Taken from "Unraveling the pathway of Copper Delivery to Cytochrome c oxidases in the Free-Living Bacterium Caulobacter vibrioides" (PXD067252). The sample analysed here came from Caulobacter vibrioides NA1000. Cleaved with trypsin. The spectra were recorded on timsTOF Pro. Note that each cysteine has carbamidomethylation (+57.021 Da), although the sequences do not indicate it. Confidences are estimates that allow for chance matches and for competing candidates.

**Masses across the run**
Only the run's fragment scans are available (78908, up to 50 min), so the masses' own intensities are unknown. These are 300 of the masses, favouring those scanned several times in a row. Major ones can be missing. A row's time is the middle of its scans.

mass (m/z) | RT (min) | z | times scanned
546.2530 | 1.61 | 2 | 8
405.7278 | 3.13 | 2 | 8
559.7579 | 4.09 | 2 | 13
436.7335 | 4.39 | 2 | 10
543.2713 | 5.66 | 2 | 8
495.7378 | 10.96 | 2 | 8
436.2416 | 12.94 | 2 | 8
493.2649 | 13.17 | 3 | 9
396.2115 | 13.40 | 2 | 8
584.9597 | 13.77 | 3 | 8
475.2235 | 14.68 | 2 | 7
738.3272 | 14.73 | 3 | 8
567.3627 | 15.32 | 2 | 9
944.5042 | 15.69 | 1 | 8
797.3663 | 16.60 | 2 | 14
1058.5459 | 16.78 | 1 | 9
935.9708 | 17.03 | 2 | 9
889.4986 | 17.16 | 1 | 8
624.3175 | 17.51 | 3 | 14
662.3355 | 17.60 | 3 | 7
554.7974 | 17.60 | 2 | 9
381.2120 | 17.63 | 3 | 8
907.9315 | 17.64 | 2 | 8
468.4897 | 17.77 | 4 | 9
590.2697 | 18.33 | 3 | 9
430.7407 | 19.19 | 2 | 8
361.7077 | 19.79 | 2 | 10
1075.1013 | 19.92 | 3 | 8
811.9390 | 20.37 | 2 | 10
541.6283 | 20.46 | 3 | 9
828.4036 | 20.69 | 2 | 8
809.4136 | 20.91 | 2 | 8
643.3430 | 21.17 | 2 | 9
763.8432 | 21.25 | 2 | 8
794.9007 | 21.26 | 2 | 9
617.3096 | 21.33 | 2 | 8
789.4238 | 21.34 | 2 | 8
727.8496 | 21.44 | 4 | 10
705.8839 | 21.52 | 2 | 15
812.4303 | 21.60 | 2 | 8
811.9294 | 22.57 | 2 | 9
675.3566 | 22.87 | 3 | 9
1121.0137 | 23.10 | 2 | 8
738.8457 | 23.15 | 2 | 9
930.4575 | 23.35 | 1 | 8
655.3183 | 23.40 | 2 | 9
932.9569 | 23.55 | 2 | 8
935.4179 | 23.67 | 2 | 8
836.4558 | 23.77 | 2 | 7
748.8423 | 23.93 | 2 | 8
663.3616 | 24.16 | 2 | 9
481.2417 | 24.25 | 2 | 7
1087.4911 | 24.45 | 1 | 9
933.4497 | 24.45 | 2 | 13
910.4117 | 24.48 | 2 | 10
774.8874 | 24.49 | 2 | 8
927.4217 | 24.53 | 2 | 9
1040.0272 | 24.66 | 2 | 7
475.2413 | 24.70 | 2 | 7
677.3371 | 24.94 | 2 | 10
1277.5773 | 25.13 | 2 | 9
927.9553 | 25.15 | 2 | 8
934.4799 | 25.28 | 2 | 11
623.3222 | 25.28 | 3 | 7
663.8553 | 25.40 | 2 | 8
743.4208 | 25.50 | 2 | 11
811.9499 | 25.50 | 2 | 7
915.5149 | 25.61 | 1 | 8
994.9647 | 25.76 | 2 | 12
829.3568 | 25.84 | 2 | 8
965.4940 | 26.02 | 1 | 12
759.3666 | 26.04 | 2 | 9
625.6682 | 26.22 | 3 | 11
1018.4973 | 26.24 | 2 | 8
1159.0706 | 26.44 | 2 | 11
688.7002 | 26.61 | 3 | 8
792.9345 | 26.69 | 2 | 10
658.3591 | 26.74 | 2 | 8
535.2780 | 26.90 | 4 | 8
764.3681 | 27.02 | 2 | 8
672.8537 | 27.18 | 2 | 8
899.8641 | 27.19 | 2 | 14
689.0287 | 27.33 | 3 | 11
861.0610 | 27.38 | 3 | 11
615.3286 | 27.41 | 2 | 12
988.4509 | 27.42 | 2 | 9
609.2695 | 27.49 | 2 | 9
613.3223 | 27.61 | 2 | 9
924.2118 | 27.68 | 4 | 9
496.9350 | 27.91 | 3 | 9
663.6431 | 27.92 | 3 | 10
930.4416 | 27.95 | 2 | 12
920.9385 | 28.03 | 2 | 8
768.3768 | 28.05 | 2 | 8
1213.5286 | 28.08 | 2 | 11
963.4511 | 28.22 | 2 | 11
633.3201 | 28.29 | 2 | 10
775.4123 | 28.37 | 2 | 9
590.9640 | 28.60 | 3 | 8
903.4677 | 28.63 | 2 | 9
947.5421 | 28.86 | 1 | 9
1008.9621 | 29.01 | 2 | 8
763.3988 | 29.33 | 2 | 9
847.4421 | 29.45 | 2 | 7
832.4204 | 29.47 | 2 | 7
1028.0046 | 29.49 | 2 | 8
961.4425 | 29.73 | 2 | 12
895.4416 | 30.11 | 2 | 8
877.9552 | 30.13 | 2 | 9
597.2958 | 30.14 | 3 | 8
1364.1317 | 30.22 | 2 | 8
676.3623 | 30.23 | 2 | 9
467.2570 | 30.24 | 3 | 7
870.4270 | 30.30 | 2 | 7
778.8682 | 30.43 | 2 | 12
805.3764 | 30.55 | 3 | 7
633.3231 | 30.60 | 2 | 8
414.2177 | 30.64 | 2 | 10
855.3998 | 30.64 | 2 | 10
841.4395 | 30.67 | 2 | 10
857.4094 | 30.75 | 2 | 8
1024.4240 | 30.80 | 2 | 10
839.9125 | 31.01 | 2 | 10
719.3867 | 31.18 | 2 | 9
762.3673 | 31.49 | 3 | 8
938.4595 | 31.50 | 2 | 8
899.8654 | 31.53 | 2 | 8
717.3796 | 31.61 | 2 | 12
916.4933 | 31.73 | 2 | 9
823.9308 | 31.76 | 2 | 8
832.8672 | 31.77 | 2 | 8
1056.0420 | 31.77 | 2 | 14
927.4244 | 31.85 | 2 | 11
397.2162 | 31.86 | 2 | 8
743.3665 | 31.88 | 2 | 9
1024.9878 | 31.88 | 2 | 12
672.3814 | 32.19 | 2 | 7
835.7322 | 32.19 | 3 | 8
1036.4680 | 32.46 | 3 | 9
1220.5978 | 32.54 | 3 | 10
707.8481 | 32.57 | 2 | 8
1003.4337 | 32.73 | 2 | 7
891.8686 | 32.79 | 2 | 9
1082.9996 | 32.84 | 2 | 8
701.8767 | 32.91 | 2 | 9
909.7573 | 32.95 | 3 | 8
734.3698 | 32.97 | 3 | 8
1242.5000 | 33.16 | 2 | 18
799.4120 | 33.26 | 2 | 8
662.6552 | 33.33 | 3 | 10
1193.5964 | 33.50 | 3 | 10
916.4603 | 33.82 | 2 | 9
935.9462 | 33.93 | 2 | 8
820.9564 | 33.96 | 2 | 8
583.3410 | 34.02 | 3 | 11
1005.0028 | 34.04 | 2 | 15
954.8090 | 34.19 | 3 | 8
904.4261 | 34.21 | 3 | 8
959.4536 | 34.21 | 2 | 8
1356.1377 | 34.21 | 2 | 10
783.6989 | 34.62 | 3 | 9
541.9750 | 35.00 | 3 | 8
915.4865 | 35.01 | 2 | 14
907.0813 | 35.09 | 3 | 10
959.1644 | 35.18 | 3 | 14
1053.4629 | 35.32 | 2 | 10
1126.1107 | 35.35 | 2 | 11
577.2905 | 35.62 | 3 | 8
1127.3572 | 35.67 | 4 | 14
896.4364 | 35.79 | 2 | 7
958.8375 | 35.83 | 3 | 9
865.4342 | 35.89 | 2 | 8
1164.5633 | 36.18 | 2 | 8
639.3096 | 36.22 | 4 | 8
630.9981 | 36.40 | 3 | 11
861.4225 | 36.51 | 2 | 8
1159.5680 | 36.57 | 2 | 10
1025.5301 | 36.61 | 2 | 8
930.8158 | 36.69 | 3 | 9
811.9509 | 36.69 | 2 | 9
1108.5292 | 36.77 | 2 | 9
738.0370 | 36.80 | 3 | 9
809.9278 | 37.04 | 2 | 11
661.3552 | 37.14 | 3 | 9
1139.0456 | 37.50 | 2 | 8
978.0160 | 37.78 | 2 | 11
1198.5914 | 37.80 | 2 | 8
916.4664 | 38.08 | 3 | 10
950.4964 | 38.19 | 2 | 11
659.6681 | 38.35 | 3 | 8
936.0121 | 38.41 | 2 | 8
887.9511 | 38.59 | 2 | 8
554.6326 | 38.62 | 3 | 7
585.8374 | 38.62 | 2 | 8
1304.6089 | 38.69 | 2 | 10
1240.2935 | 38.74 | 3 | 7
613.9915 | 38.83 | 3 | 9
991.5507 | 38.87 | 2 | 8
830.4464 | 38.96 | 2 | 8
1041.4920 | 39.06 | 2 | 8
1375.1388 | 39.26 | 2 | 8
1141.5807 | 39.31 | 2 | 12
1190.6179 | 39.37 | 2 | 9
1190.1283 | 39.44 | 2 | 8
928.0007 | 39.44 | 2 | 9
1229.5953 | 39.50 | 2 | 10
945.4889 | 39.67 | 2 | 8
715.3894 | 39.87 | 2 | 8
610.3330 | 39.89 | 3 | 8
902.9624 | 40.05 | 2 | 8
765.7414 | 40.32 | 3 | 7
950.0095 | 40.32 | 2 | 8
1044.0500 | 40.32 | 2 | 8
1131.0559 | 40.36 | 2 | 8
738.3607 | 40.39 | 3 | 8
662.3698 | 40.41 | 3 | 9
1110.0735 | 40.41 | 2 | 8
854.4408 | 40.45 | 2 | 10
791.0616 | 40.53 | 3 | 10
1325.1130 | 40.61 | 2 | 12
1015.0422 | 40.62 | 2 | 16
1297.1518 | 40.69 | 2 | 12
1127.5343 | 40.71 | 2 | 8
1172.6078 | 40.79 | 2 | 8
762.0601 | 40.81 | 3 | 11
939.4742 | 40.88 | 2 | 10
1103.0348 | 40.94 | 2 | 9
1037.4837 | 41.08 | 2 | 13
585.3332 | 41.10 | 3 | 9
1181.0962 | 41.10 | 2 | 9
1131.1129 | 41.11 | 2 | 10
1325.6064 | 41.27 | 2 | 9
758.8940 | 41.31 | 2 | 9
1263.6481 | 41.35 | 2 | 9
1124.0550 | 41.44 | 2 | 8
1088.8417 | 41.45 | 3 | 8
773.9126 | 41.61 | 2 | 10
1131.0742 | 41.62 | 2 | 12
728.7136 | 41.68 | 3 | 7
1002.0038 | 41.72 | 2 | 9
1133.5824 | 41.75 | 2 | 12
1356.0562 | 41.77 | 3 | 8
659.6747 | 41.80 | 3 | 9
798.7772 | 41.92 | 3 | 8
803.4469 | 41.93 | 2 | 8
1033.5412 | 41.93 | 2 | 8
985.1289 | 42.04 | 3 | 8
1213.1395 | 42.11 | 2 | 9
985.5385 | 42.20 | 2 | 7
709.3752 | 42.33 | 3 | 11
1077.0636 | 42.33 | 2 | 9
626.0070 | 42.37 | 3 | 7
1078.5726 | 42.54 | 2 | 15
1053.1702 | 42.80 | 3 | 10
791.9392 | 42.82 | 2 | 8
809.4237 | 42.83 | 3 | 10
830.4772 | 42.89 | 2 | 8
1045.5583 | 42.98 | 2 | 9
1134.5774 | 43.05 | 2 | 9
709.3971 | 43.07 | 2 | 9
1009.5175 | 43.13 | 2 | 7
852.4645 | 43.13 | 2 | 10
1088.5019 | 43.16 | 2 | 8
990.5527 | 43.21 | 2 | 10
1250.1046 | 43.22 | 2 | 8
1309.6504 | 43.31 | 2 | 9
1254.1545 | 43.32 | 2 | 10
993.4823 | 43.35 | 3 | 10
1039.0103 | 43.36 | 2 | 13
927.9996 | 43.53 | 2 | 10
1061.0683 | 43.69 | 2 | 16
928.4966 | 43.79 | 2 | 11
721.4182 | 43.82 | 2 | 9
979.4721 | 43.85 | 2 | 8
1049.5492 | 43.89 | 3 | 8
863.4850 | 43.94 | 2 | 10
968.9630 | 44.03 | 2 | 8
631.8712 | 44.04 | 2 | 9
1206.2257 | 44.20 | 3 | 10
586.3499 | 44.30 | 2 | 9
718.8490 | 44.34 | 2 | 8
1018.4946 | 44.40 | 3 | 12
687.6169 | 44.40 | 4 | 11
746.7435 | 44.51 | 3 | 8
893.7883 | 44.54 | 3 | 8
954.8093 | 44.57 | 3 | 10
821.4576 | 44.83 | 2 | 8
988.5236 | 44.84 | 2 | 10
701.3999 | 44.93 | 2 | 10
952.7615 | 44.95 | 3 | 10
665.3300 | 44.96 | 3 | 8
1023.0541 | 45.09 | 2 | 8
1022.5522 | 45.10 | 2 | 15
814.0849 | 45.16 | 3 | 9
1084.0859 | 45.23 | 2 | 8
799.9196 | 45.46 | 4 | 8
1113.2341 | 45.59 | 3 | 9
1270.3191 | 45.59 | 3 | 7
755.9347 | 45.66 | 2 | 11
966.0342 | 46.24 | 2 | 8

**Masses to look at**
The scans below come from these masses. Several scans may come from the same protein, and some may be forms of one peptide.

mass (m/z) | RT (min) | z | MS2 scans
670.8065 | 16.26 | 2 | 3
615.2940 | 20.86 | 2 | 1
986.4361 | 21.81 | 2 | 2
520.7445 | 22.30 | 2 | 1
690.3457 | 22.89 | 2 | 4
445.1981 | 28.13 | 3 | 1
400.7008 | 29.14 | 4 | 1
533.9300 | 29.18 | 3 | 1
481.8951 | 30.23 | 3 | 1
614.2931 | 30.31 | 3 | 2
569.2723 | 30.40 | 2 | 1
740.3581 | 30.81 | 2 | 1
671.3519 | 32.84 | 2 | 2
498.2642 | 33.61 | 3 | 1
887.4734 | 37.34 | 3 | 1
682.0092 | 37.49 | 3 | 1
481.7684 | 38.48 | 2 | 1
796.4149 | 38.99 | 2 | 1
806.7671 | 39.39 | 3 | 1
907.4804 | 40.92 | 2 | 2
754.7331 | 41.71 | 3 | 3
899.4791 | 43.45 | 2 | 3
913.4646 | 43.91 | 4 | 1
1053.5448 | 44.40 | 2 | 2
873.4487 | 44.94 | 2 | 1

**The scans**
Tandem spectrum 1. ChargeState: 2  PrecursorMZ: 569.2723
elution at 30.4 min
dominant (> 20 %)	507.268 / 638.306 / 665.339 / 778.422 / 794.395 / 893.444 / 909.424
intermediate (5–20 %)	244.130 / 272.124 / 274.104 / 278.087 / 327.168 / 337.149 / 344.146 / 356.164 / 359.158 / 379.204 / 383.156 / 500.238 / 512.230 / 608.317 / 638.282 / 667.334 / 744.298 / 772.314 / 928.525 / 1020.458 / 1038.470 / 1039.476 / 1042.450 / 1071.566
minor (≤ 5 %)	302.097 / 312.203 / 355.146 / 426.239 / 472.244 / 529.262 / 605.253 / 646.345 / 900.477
Match: VEDGVMQFGR - 0.99
Protein: Cyclohexanone monooxygenase (CCNA_02652, A0A0H3CB53)
Assignments: y(5) at 638.306; y(8) at 909.424; y(4) at 507.268; y(7) at 794.395; y(9) at 1038.470; b(3) at 344.146; y(9)-H2O at 1020.458; int DGV at 272.124; b(5) at 500.238; y(3) at 379.204; b(4)-H2O at 383.156; int EDG at 302.097
Probably co-isolated: GSVDLGGGFTAR, charge 2, m/z 568.79; its peaks: b(3) at 244.130; b(4) at 359.158; b(5) at 472.244; b(6) at 529.262; y(6) at 608.317; y(7) at 665.339; y(8) at 778.422; y(9) at 893.444

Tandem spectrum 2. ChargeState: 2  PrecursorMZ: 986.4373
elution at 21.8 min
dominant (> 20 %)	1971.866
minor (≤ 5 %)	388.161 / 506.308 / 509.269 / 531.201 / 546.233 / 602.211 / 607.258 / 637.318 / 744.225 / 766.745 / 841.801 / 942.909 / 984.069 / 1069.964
Match: ASNEEATYAPDWHHSTR - 0.60
Protein: Ubiquinol oxidase subunit 2 (qoxA, A0A0H3C994), if the peptide is right
Assignments: parent at 1971.866; y(5) at 637.318; b(5) at 531.201

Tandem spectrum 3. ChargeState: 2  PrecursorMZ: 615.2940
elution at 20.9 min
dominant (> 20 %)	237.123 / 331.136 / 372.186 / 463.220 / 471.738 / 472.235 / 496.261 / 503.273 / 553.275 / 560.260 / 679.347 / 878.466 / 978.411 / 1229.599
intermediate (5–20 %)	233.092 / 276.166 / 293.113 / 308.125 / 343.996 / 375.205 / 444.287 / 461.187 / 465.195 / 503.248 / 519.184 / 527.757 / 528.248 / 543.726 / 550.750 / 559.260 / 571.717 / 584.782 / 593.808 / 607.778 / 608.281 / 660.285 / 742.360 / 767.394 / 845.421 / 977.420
Match: TGEPWVM[+15.9949]HTR - 0.90
Protein: Conserved hypothetical cytosolic protein (CCNA_02249, A0A0H3C9C8)
Assignments: y(7)++ at 471.738; y(4)-CH4SO at 496.261; y(4) at 560.260; y(7)-NH3++ at 463.220; y(7)-CH4SO at 878.466; y(2) at 276.166; y(6) at 845.421

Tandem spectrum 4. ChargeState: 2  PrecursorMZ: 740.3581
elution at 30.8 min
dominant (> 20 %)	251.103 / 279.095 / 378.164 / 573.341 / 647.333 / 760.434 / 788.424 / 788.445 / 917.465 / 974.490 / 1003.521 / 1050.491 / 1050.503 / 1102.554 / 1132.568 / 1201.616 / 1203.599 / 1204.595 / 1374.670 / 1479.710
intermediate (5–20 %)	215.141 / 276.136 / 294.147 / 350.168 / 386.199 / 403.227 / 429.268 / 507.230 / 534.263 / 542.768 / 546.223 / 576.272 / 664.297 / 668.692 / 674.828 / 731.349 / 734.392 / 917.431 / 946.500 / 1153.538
Match: DYVQGESQGLLDR - 0.99
Protein: Beta-lactamase repressor (CCNA_03622, A0A0H3CFG0)
Assignments: y(9) at 974.490; a(2) at 251.103; b(2) at 279.095; y(10) at 1102.554; parent at 1479.710; y(11) at 1201.616; b(3) at 378.164; y(7) at 788.424; y(5) at 573.341; y(8) at 917.465; parent-H2O++ at 731.349; b(5)-NH3 at 546.223; y(10)-H2O++ at 542.768; y(3)-NH3 at 386.199; y(3) at 403.227; a(3) at 350.168
Probably co-isolated: FQAEGDALLASNSR, charge 2, m/z 739.87; its peaks: b(2) at 276.136; y(5) at 534.263; y(7) at 760.434; y(10) at 1003.521; y(12) at 1203.599

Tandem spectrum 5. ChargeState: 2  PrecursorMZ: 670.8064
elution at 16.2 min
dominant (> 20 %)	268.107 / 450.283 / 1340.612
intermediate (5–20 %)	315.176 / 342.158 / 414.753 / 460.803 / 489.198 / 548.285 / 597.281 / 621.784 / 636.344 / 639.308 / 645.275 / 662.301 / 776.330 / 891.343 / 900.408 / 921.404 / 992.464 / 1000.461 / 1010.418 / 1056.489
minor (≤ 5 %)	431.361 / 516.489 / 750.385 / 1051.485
Match: FHGM[+15.9949]SEADFKR - 0.99
Protein: Ubiquinol oxidase subunit 2 (qoxA, A0A0H3C994)
Assignments: parent at 1340.612; y(3) at 450.283; y(10)++ at 597.281; b(3) at 342.158; parent-NH3++ at 662.301; b(8) at 891.343; y(9) at 1056.489; b(4) at 489.198; y(4)-NH3 at 548.285; y(5) at 636.344

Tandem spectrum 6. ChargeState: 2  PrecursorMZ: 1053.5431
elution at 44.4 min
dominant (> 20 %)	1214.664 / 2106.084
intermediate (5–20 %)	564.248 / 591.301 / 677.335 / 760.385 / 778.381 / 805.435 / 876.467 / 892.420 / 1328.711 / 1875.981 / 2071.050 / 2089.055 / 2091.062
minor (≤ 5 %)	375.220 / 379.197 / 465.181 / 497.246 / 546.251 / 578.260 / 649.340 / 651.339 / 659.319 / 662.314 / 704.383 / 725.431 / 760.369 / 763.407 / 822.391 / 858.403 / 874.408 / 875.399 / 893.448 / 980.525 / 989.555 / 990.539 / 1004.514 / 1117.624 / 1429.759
Match: VMFGEITNPQLATITDLDK - 0.99
Protein: NADH-quinone oxidoreductase chain M (nuoM, A0A0H3C7Z6)
Assignments: parent at 2106.084; y(11) at 1214.664; b(8) at 892.420; b(6) at 677.335; y(17) at 1875.981; y(8) at 876.467; b(5) at 564.248; b(7) at 778.381; y(5) at 591.301; y(12) at 1328.711; y(7) at 805.435; a(6) at 649.340; int MFGE at 465.181; b(7)-H2O at 760.369; y(10) at 1117.624; y(13) at 1429.759; y(3) at 375.220; y(6) at 704.383; b(8)-H2O at 874.408; b(8)-NH3 at 875.399; y(9) at 989.555; b(6)-H2O at 659.319; y(14)-NH3++ at 763.407

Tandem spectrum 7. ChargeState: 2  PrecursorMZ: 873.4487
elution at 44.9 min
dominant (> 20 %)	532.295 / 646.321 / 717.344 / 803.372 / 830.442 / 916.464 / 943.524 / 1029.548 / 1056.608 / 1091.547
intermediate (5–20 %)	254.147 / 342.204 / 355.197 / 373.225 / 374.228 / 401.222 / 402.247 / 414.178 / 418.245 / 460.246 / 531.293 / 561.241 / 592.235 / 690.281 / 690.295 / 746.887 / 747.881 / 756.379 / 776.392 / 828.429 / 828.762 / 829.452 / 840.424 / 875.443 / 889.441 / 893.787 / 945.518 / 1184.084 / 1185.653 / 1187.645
Match: GPVFCELLLADEINR - 0.99
Protein: MoxR-like ATPase (CCNA_00601, A0A0H3C7C5)
Assignments: b(7) at 803.372; y(7) at 830.442; y(5) at 646.321; y(9) at 1056.608; y(8) at 943.524; b(8) at 916.464; y(6) at 717.344; b(9) at 1029.548; b(6) at 690.295; b(4) at 401.222; y(4) at 531.293; y(10) at 1185.653; b(3) at 254.147; b(5) at 561.241; y(3) at 402.247; a(4) at 373.225; y(12)++ at 746.887

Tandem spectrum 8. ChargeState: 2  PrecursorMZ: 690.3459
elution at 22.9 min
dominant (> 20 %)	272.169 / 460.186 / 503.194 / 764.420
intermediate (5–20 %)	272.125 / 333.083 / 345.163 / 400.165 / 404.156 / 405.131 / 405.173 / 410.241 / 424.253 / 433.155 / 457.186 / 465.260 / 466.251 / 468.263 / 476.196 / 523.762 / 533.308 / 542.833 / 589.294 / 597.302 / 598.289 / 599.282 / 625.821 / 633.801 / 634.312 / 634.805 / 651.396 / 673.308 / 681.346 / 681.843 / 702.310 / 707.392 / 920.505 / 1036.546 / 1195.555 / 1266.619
Match: IACDGVGGALGHPR - 0.99
Protein: Zinc-finger domain protein (CCNA_00189, A0A0H3C5C9)
Assignments: y(8) at 764.420; y(2) at 272.169; b(4) at 460.186; y(10) at 920.505; parent-NH3++ at 681.843; y(13)++ at 633.801; b(7) at 673.308; b(3) at 345.163; parent-H2O++ at 681.346; int DGV at 272.125; y(12)++ at 598.289; y(7) at 707.392; y(4) at 466.251; y(12) at 1195.555; y(13) at 1266.619

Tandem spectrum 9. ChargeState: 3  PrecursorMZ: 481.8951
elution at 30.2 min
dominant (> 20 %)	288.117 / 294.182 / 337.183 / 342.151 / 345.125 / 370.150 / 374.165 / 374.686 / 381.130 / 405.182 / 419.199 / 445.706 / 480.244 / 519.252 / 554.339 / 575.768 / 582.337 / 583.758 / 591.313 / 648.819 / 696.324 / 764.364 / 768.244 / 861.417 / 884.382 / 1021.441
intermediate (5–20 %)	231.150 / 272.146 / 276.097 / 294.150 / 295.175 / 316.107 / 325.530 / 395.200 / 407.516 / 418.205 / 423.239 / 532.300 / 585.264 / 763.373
Match: FKFHGMSEADFK - 0.99
Protein: Ubiquinol oxidase subunit 2 (qoxA, A0A0H3C994)
Assignments: y(9) at 1021.441; y(6) at 696.324; y(2) at 294.182; int SEA at 288.117; b(6)++ at 374.686; y(7)-H2O++ at 405.182; y(8) at 884.382; y(4) at 480.244; b(7)++ at 418.205; b(3) at 423.239

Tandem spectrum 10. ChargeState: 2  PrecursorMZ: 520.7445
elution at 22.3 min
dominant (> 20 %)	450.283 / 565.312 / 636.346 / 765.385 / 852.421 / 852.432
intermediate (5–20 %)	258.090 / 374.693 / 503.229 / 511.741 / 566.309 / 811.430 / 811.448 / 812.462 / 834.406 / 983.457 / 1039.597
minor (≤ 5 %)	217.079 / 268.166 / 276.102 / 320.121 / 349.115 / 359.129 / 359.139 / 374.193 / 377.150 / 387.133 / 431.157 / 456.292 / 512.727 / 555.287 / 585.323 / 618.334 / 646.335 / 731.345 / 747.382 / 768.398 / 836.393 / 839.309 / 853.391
Match: GMSEADFKR - 0.99
Protein: Ubiquinol oxidase subunit 2 (qoxA, A0A0H3C994)
Assignments: y(7) at 852.421; y(5) at 636.346; y(6) at 765.385; y(3) at 450.283; y(4) at 565.312; y(7)-H2O at 834.406; y(8) at 983.457; b(3)-H2O at 258.090; parent-H2O++ at 511.741; y(6)-H2O++ at 374.193; y(6)-H2O at 747.382; y(5)-H2O at 618.334; b(3) at 276.102; b(4)-H2O at 387.133

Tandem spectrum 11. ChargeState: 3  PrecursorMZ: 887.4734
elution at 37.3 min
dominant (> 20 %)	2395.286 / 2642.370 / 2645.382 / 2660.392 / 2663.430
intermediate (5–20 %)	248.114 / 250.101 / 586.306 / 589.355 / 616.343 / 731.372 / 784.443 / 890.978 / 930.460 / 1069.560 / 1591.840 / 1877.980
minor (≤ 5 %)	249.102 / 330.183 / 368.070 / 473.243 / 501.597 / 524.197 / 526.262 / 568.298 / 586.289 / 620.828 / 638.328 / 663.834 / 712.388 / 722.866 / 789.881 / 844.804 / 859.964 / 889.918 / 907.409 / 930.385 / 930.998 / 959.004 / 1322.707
Match: QHPILHIDNTATHLGLDPAPVMAAK - 0.90
Protein: Glycosyltransferase hfsG (hfsG, A0A0H3C998)
Assignments: parent at 2660.392; y(23) at 2395.286; b(14) at 1591.840; y(8) at 784.443; y(6) at 616.343; b(13)-NH3++ at 731.372; y(11) at 1069.560; b(2)-H2O at 248.114; b(5) at 589.355; b(11)++ at 620.828; b(2)-NH3 at 249.102; y(19)-H2O++ at 959.004

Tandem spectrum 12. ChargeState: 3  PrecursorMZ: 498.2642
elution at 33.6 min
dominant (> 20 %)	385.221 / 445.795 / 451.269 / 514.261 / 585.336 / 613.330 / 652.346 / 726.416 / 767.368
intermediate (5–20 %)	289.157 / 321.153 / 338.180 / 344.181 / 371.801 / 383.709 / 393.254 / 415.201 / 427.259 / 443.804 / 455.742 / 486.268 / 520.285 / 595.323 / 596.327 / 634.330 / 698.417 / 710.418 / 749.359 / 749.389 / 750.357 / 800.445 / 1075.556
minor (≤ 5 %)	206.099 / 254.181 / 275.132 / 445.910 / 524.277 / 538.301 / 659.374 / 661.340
Match: RIDEVLDGGSLYR - 0.99
Protein: Conserved hypothetical cytosolic protein (CCNA_02249, A0A0H3C9C8)
Assignments: b(4) at 514.261; y(7) at 767.368; b(5) at 613.330; y(6) at 652.346; b(3) at 385.221; a(5) at 585.336; b(6) at 726.416; y(3) at 451.269; a(6) at 698.417; a(4) at 486.268; y(6)-H2O at 634.330; y(7)-H2O at 749.359; y(5) at 595.323; y(4)-H2O at 520.285; y(2) at 338.180; y(5)-H2O++ at 289.157; y(2)-NH3 at 321.153; y(4) at 538.301

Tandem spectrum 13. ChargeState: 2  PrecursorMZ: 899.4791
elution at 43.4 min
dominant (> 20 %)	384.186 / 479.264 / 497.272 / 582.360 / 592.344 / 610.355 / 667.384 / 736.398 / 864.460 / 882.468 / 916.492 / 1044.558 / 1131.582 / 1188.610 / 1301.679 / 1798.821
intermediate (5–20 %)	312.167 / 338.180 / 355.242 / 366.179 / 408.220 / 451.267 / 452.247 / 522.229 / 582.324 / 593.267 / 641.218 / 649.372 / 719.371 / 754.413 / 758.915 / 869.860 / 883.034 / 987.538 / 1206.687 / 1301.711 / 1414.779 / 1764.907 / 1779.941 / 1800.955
Match: GGPATLIGSGAPLLADTMR - 0.99
Protein: tRNA threonylcarbamoyl adenosine modification protein, YeaZ family (CCNA_00057, A0A0H3C4D9)
Assignments: b(7) at 610.355; b(6) at 497.272; y(12) at 1188.610; b(6)-H2O at 479.264; y(10) at 1044.558; y(8) at 916.492; b(7)-H2O at 592.344; b(11) at 882.468; y(11) at 1131.582; b(5) at 384.186; y(13) at 1301.679; b(8) at 667.384; a(7) at 582.360; b(11)-H2O at 864.460; b(9)-H2O at 736.398; y(5) at 593.267; b(5)-H2O at 366.179; b(8)-H2O at 649.372; y(4) at 522.229; b(9) at 754.413; y(14) at 1414.779; y(9) at 987.538

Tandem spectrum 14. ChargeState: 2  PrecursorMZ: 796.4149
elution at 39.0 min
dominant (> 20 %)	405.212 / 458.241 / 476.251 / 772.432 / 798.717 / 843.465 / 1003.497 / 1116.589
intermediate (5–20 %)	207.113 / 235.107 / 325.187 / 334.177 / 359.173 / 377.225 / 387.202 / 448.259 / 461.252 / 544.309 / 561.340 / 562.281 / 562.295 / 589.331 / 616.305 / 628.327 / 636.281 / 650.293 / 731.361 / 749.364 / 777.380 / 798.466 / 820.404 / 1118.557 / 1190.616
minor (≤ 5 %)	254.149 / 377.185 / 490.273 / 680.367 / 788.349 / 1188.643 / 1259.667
Match: SFVAALCAPITGASAR - 0.99
Protein: Ubiquinol oxidase subunit 2 (qoxA, A0A0H3C994)
Assignments: y(10) at 1003.497; y(8) at 772.432; y(9) at 843.465; y(11) at 1116.589; b(4) at 405.212; b(5)-H2O at 458.241; b(5) at 476.251; b(3) at 334.177; b(2) at 235.107; b(6) at 589.331; y(6) at 562.295; b(7) at 749.364; b(8) at 820.404; b(4)-H2O at 387.202; a(5) at 448.259; b(7)-H2O at 731.361; a(6) at 561.340; a(2) at 207.113; y(5) at 461.252; b(13) at 1259.667

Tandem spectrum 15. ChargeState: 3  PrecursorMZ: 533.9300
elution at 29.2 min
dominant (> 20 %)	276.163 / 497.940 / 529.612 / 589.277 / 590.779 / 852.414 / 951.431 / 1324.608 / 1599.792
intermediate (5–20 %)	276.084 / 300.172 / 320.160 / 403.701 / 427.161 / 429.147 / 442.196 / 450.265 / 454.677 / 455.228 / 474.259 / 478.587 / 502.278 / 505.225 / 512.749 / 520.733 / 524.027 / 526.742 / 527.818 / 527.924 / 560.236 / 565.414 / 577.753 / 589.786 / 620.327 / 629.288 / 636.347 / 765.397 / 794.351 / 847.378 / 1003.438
Relative to scan 10, this peptide measures about 559.29 Da heavier. Shared peaks include scan 10's y(5), y(6) and y(7).
Match: FKFHGMSEADFKR - 0.90
Protein: Ubiquinol oxidase subunit 2 (qoxA, A0A0H3C994)
Assignments: y(11) at 1324.608; y(10)++ at 589.277; y(7) at 852.414; y(5) at 636.347; y(6) at 765.397; parent-H2O+++ at 527.924

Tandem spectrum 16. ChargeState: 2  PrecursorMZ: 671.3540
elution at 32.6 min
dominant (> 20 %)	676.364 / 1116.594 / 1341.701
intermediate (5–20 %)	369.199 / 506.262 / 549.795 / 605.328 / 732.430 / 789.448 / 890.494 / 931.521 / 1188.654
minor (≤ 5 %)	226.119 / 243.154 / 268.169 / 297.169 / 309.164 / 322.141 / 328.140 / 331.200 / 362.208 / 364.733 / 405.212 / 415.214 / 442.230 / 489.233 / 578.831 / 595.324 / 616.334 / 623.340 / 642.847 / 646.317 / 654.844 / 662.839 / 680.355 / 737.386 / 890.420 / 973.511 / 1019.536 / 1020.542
Match: GPAPETIAVHGHR - 0.99
Protein: Zinc-finger domain protein (CCNA_00189, A0A0H3C5C9)
Assignments: y(10) at 1116.594; parent at 1341.701; y(6) at 676.364; y(3) at 369.199; y(5) at 605.328; y(10)-H2O++ at 549.795; y(4) at 506.262; y(8) at 890.494; y(7) at 789.448; y(9) isotope at 1020.542; y(9) at 1019.536; b(10) at 973.511; y(12)++ at 642.847; b(8) at 737.386; y(4)-NH3 at 489.233; b(3) at 226.119; parent-NH3++ at 662.839

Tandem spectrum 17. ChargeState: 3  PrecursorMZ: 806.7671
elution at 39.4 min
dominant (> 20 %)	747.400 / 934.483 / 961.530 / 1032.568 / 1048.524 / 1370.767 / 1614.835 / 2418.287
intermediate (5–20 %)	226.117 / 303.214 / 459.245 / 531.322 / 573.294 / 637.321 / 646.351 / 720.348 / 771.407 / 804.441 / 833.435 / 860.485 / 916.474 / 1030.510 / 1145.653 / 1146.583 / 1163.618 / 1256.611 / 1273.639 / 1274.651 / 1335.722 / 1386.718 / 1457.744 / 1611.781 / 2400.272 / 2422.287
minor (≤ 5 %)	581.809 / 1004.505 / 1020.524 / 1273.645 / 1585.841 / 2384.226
Match: RVMFGEITNPQLATITDLDKR - 0.99
Protein: NADH-quinone oxidoreductase chain M (nuoM, A0A0H3C7Z6)
Assignments: parent at 2418.287; b(9) at 1048.524; y(9) at 1032.568; y(12) at 1370.767; y(6) at 747.400; y(8) at 961.530; b(8) at 934.483; b(12) at 1386.718; b(11)-NH3 at 1256.611; b(6) at 720.348; b(7) at 833.435; b(8)-H2O at 916.474; y(10) at 1145.653; b(9)-H2O at 1030.510; b(11) at 1273.639; y(2) at 303.214; b(11) isotope at 1274.651; y(7) at 860.485; b(13) at 1457.744; int PQ at 226.117; y(5) at 646.351; b(10)++ at 573.294; b(11)++ at 637.321; y(4) at 531.322; y(14) at 1585.841; a(9) at 1020.524

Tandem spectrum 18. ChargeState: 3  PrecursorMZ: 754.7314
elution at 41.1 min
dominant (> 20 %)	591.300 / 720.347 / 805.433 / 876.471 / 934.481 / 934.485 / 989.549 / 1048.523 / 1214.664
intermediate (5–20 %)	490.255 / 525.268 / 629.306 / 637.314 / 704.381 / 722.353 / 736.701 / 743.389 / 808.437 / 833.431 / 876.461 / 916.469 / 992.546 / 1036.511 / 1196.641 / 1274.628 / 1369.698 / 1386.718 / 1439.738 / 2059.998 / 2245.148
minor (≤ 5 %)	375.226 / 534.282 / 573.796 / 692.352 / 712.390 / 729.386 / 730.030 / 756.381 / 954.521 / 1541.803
Against scan 6, this peptide measures about 156.10 Da heavier. The peaks in common include scan 6's y(3), y(6), y(7), y(8), y(9) and y(11). Moved by the same mass: that scan's b(5) to 720.347 (b(6) here), b(6) to 833.431 (b(7) here), b(7) to 934.481 (b(8) here), b(8) to 1048.523 (b(9) here).
Match: RVMFGEITNPQLATITDLDK - 0.99
Protein: NADH-quinone oxidoreductase chain M (nuoM, A0A0H3C7Z6)
Assignments: y(11) at 1214.664; b(9) at 1048.523; y(7) at 805.433; b(6) at 720.347; y(8) at 876.471; y(9) at 989.549; b(5) at 591.300; b(8) at 934.481; b(7) at 833.431; y(6) at 704.381; b(8)-H2O at 916.469; b(12) at 1386.718; y(11)-H2O at 1196.641; b(12)-NH3 at 1369.698; b(13)-H2O at 1439.738; b(11)++ at 637.314; y(4) at 490.255; a(6) at 692.352; y(3) at 375.226; b(13)++ at 729.386; b(14)-NH3 at 1541.803; b(4) at 534.282

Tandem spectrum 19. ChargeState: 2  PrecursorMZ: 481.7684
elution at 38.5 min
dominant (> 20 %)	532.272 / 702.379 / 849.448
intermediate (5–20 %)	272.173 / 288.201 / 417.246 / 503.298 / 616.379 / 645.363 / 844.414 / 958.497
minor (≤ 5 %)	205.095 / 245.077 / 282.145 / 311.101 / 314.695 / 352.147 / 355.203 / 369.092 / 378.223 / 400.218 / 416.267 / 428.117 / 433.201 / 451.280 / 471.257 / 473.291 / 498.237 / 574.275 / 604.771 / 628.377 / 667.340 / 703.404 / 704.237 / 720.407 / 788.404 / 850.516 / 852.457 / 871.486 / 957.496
Match: unidentified

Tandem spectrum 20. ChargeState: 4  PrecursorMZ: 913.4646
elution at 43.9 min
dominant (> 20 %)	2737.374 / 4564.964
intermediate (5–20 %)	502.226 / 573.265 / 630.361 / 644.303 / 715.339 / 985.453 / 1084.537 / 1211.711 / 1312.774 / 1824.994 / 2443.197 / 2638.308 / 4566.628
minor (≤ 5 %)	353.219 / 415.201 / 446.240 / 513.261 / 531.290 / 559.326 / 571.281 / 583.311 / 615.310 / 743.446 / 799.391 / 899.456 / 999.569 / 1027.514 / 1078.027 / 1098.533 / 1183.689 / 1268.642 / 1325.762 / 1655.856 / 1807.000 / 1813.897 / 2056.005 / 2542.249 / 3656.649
Match: no confident match
Some peaks fit a peptide that may have been co-isolated: VAFQLALGQALAAAPDDR, charge 2, m/z 913.99; its peaks: b(4) at 446.240; y(4) at 502.226; b(5) at 559.326; y(5) at 573.265; b(6) at 630.361; y(6) at 644.303; y(7) at 715.339; b(7) at 743.446; y(9) at 899.456; y(10) at 1027.514; y(11) at 1084.537; b(12) at 1183.689; b(14) at 1325.762

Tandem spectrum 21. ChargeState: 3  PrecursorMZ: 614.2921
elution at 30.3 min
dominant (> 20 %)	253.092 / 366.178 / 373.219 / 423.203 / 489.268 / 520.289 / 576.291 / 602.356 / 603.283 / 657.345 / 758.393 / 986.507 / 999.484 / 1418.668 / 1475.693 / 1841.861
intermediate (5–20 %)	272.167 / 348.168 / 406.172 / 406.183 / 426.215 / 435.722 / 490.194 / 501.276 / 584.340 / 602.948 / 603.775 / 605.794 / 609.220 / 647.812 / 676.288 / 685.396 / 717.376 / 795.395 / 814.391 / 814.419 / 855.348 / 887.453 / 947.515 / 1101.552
Match: DHLGPGYDVETHFTPR - 0.99
Protein: Cyclohexanone monooxygenase (CCNA_02652, A0A0H3CB53)
Assignments: y(12) at 1418.668; y(13) at 1475.693; y(6) at 758.393; y(4) at 520.289; b(2) at 253.092; y(8) at 986.507; y(5) at 657.345; b(4) at 423.203; b(3) at 366.178; y(3) at 373.219; y(2) at 272.167; b(3)-H2O at 348.168

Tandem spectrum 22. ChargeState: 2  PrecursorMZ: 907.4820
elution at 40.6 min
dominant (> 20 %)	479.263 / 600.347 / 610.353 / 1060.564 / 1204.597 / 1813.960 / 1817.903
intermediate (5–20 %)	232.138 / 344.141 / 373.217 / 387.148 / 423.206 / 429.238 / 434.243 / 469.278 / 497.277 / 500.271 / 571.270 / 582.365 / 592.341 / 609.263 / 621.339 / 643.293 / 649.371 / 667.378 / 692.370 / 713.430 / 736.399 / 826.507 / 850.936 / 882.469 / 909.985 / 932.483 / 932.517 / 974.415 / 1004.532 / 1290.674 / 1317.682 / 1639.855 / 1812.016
Relative to scan 13, this peptide measures about 16.01 Da heavier. Shared peaks include that scan's b(6), b(7), b(8) and b(11). Shifted by that mass: that scan's y(5) to 609.263, y(8) to 932.483, y(10) to 1060.564, y(12) to 1204.597, y(13) to 1317.682.
Match: GGPATLIGSGAPLLADTM[+15.9949]R - 0.90
Protein: tRNA threonylcarbamoyl adenosine modification protein, YeaZ family (CCNA_00057, A0A0H3C4D9)
Assignments: parent at 1813.960; b(7) at 610.353; y(12) at 1204.597; b(6)-H2O at 479.263; y(10) at 1060.564; b(6) at 497.277; y(13) at 1317.682; b(18) at 1639.855; b(8) at 667.378; b(7)-H2O at 592.341; b(8)-H2O at 649.371; y(8) at 932.483; a(7) at 582.365; y(3) at 423.206; a(6) at 469.278; b(9)-H2O at 736.399; b(11) at 882.469; y(5) at 609.263

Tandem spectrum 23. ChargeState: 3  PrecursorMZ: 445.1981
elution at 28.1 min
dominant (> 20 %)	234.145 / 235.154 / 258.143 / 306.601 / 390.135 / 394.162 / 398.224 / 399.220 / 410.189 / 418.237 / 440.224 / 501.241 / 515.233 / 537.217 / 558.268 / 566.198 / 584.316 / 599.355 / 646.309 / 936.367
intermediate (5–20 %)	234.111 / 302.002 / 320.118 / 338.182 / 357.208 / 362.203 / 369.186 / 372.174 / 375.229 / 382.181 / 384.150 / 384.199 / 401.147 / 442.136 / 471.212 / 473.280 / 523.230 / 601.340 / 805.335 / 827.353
Match: FLHMCSGYYR - 0.99
Protein: Cyclohexanone monooxygenase (CCNA_02652, A0A0H3CB53)
Assignments: y(4) at 558.268; y(7) at 936.367; y(8)++ at 537.217; b(3) at 398.224; y(6)-H2O++ at 394.162; y(3) at 501.241; y(6) at 805.335; y(2) at 338.182

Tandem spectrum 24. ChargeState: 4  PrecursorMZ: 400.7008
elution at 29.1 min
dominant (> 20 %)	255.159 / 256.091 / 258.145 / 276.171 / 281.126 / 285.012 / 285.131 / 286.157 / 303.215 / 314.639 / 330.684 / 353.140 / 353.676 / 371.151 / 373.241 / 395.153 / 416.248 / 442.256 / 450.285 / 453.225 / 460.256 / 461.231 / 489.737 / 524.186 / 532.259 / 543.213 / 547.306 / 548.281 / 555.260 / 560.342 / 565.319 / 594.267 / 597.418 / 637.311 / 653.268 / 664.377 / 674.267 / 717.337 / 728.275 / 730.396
Match: FKFHGMSEADFKR - 0.90
Protein: Ubiquinol oxidase subunit 2 (qoxA, A0A0H3C994)
Assignments: y(2) at 303.215; y(4) at 565.319; y(3) at 450.285; b(2) at 276.171; y(4)-H2O at 547.306; y(4)-NH3 at 548.281

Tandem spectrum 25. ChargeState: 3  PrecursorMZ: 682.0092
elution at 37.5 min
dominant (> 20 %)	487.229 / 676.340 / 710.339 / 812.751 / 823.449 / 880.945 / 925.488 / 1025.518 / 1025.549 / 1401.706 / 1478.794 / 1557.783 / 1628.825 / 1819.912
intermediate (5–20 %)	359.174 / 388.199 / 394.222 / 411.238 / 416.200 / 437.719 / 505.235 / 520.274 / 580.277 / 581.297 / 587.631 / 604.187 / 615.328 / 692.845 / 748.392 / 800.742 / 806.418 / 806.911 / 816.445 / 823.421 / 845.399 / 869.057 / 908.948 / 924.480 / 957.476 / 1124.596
Match: GGLGMAGVYNVTTLEYDKR - 0.99
Protein: Ubiquinol oxidase subunit 2 (qoxA, A0A0H3C994)
Assignments: y(14) at 1628.825; y(13) at 1557.783; y(8) at 1025.518; y(11) at 1401.706; b(6) at 487.229; y(5) at 710.339; parent-NH3+++ at 676.340; y(6) at 823.421; y(9) at 1124.596; y(4) at 581.297; a(5) at 388.199; b(5) at 416.200; y(16)++ at 908.948; int GLGM at 359.174; y(11)-NH3++ at 692.845; y(6)-NH3 at 806.418; y(7) at 924.480

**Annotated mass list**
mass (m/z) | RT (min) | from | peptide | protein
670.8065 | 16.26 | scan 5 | FHGM[+15.9949]SEADFKR | qoxA
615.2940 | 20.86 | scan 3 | TGEPWVM[+15.9949]HTR | Conserved hypothetical cytosolic protein (A0A0H3C9C8)
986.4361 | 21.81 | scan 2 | ASNEEATYAPDWHHSTR (uncertain) | qoxA, if the peptide is right
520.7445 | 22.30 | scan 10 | GMSEADFKR | qoxA
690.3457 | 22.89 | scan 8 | IACDGVGGALGHPR | Zinc-finger domain protein (A0A0H3C5C9)
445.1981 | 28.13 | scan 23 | FLHMCSGYYR | Cyclohexanone monooxygenase (A0A0H3CB53)
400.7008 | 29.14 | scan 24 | FKFHGMSEADFKR | qoxA
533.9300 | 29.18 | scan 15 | FKFHGMSEADFKR | qoxA
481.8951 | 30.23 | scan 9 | FKFHGMSEADFK | qoxA
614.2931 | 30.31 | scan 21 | DHLGPGYDVETHFTPR | Cyclohexanone monooxygenase (A0A0H3CB53)
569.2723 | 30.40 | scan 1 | VEDGVMQFGR | Cyclohexanone monooxygenase (A0A0H3CB53)
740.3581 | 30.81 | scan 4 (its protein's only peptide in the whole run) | DYVQGESQGLLDR | Beta-lactamase repressor (A0A0H3CFG0) (rests on one peptide)
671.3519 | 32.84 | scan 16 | GPAPETIAVHGHR | Zinc-finger domain protein (A0A0H3C5C9)
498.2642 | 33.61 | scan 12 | RIDEVLDGGSLYR | Conserved hypothetical cytosolic protein (A0A0H3C9C8)
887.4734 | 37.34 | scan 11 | QHPILHIDNTATHLGLDPAPVMAAK | hfsG
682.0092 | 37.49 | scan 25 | GGLGMAGVYNVTTLEYDKR | qoxA
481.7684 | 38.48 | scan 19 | unknown | -
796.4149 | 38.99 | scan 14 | SFVAALCAPITGASAR | qoxA
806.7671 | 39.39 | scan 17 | RVMFGEITNPQLATITDLDKR | nuoM
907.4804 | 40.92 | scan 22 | GGPATLIGSGAPLLADTM[+15.9949]R | tRNA threonylcarbamoyl adenosine modification protein, YeaZ family (A0A0H3C4D9)
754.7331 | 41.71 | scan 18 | RVMFGEITNPQLATITDLDK | nuoM
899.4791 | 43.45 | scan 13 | GGPATLIGSGAPLLADTMR | tRNA threonylcarbamoyl adenosine modification protein, YeaZ family (A0A0H3C4D9)
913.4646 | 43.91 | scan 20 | unknown | -
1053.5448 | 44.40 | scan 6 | VMFGEITNPQLATITDLDK | nuoM
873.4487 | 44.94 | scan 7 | GPVFCELLLADEINR | MoxR-like ATPase (A0A0H3C7C5)

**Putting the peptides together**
- Scans 1, 21 and 23: 3 peptides of Cyclohexanone monooxygenase (CCNA_02652, A0A0H3CB53). These scans cover residues 134-143, 270-285 and 472-481 of its 498 residues.
- Scans 3 and 12: 2 peptides of Conserved hypothetical cytosolic protein (CCNA_02249, A0A0H3C9C8). These scans cover residues 24-33 and 38-50 of its 132 residues.
- Scans 5, 9, 10, 14, 15, 24 and 25: 6 peptides of Ubiquinol oxidase subunit 2 (qoxA, A0A0H3C994). These scans cover residues 232-244, 309-327 and 338-353 of its 353 residues. Scan 2 may belong here too.
- Scans 6, 17 and 18: 3 peptides of NADH-quinone oxidoreductase chain M (nuoM, A0A0H3C7Z6). These scans cover residues 437-457 of its 500 residues.
- Scans 8 and 16: 2 peptides of Zinc-finger domain protein (CCNA_00189, A0A0H3C5C9). These scans cover residues 19-45 of its 88 residues.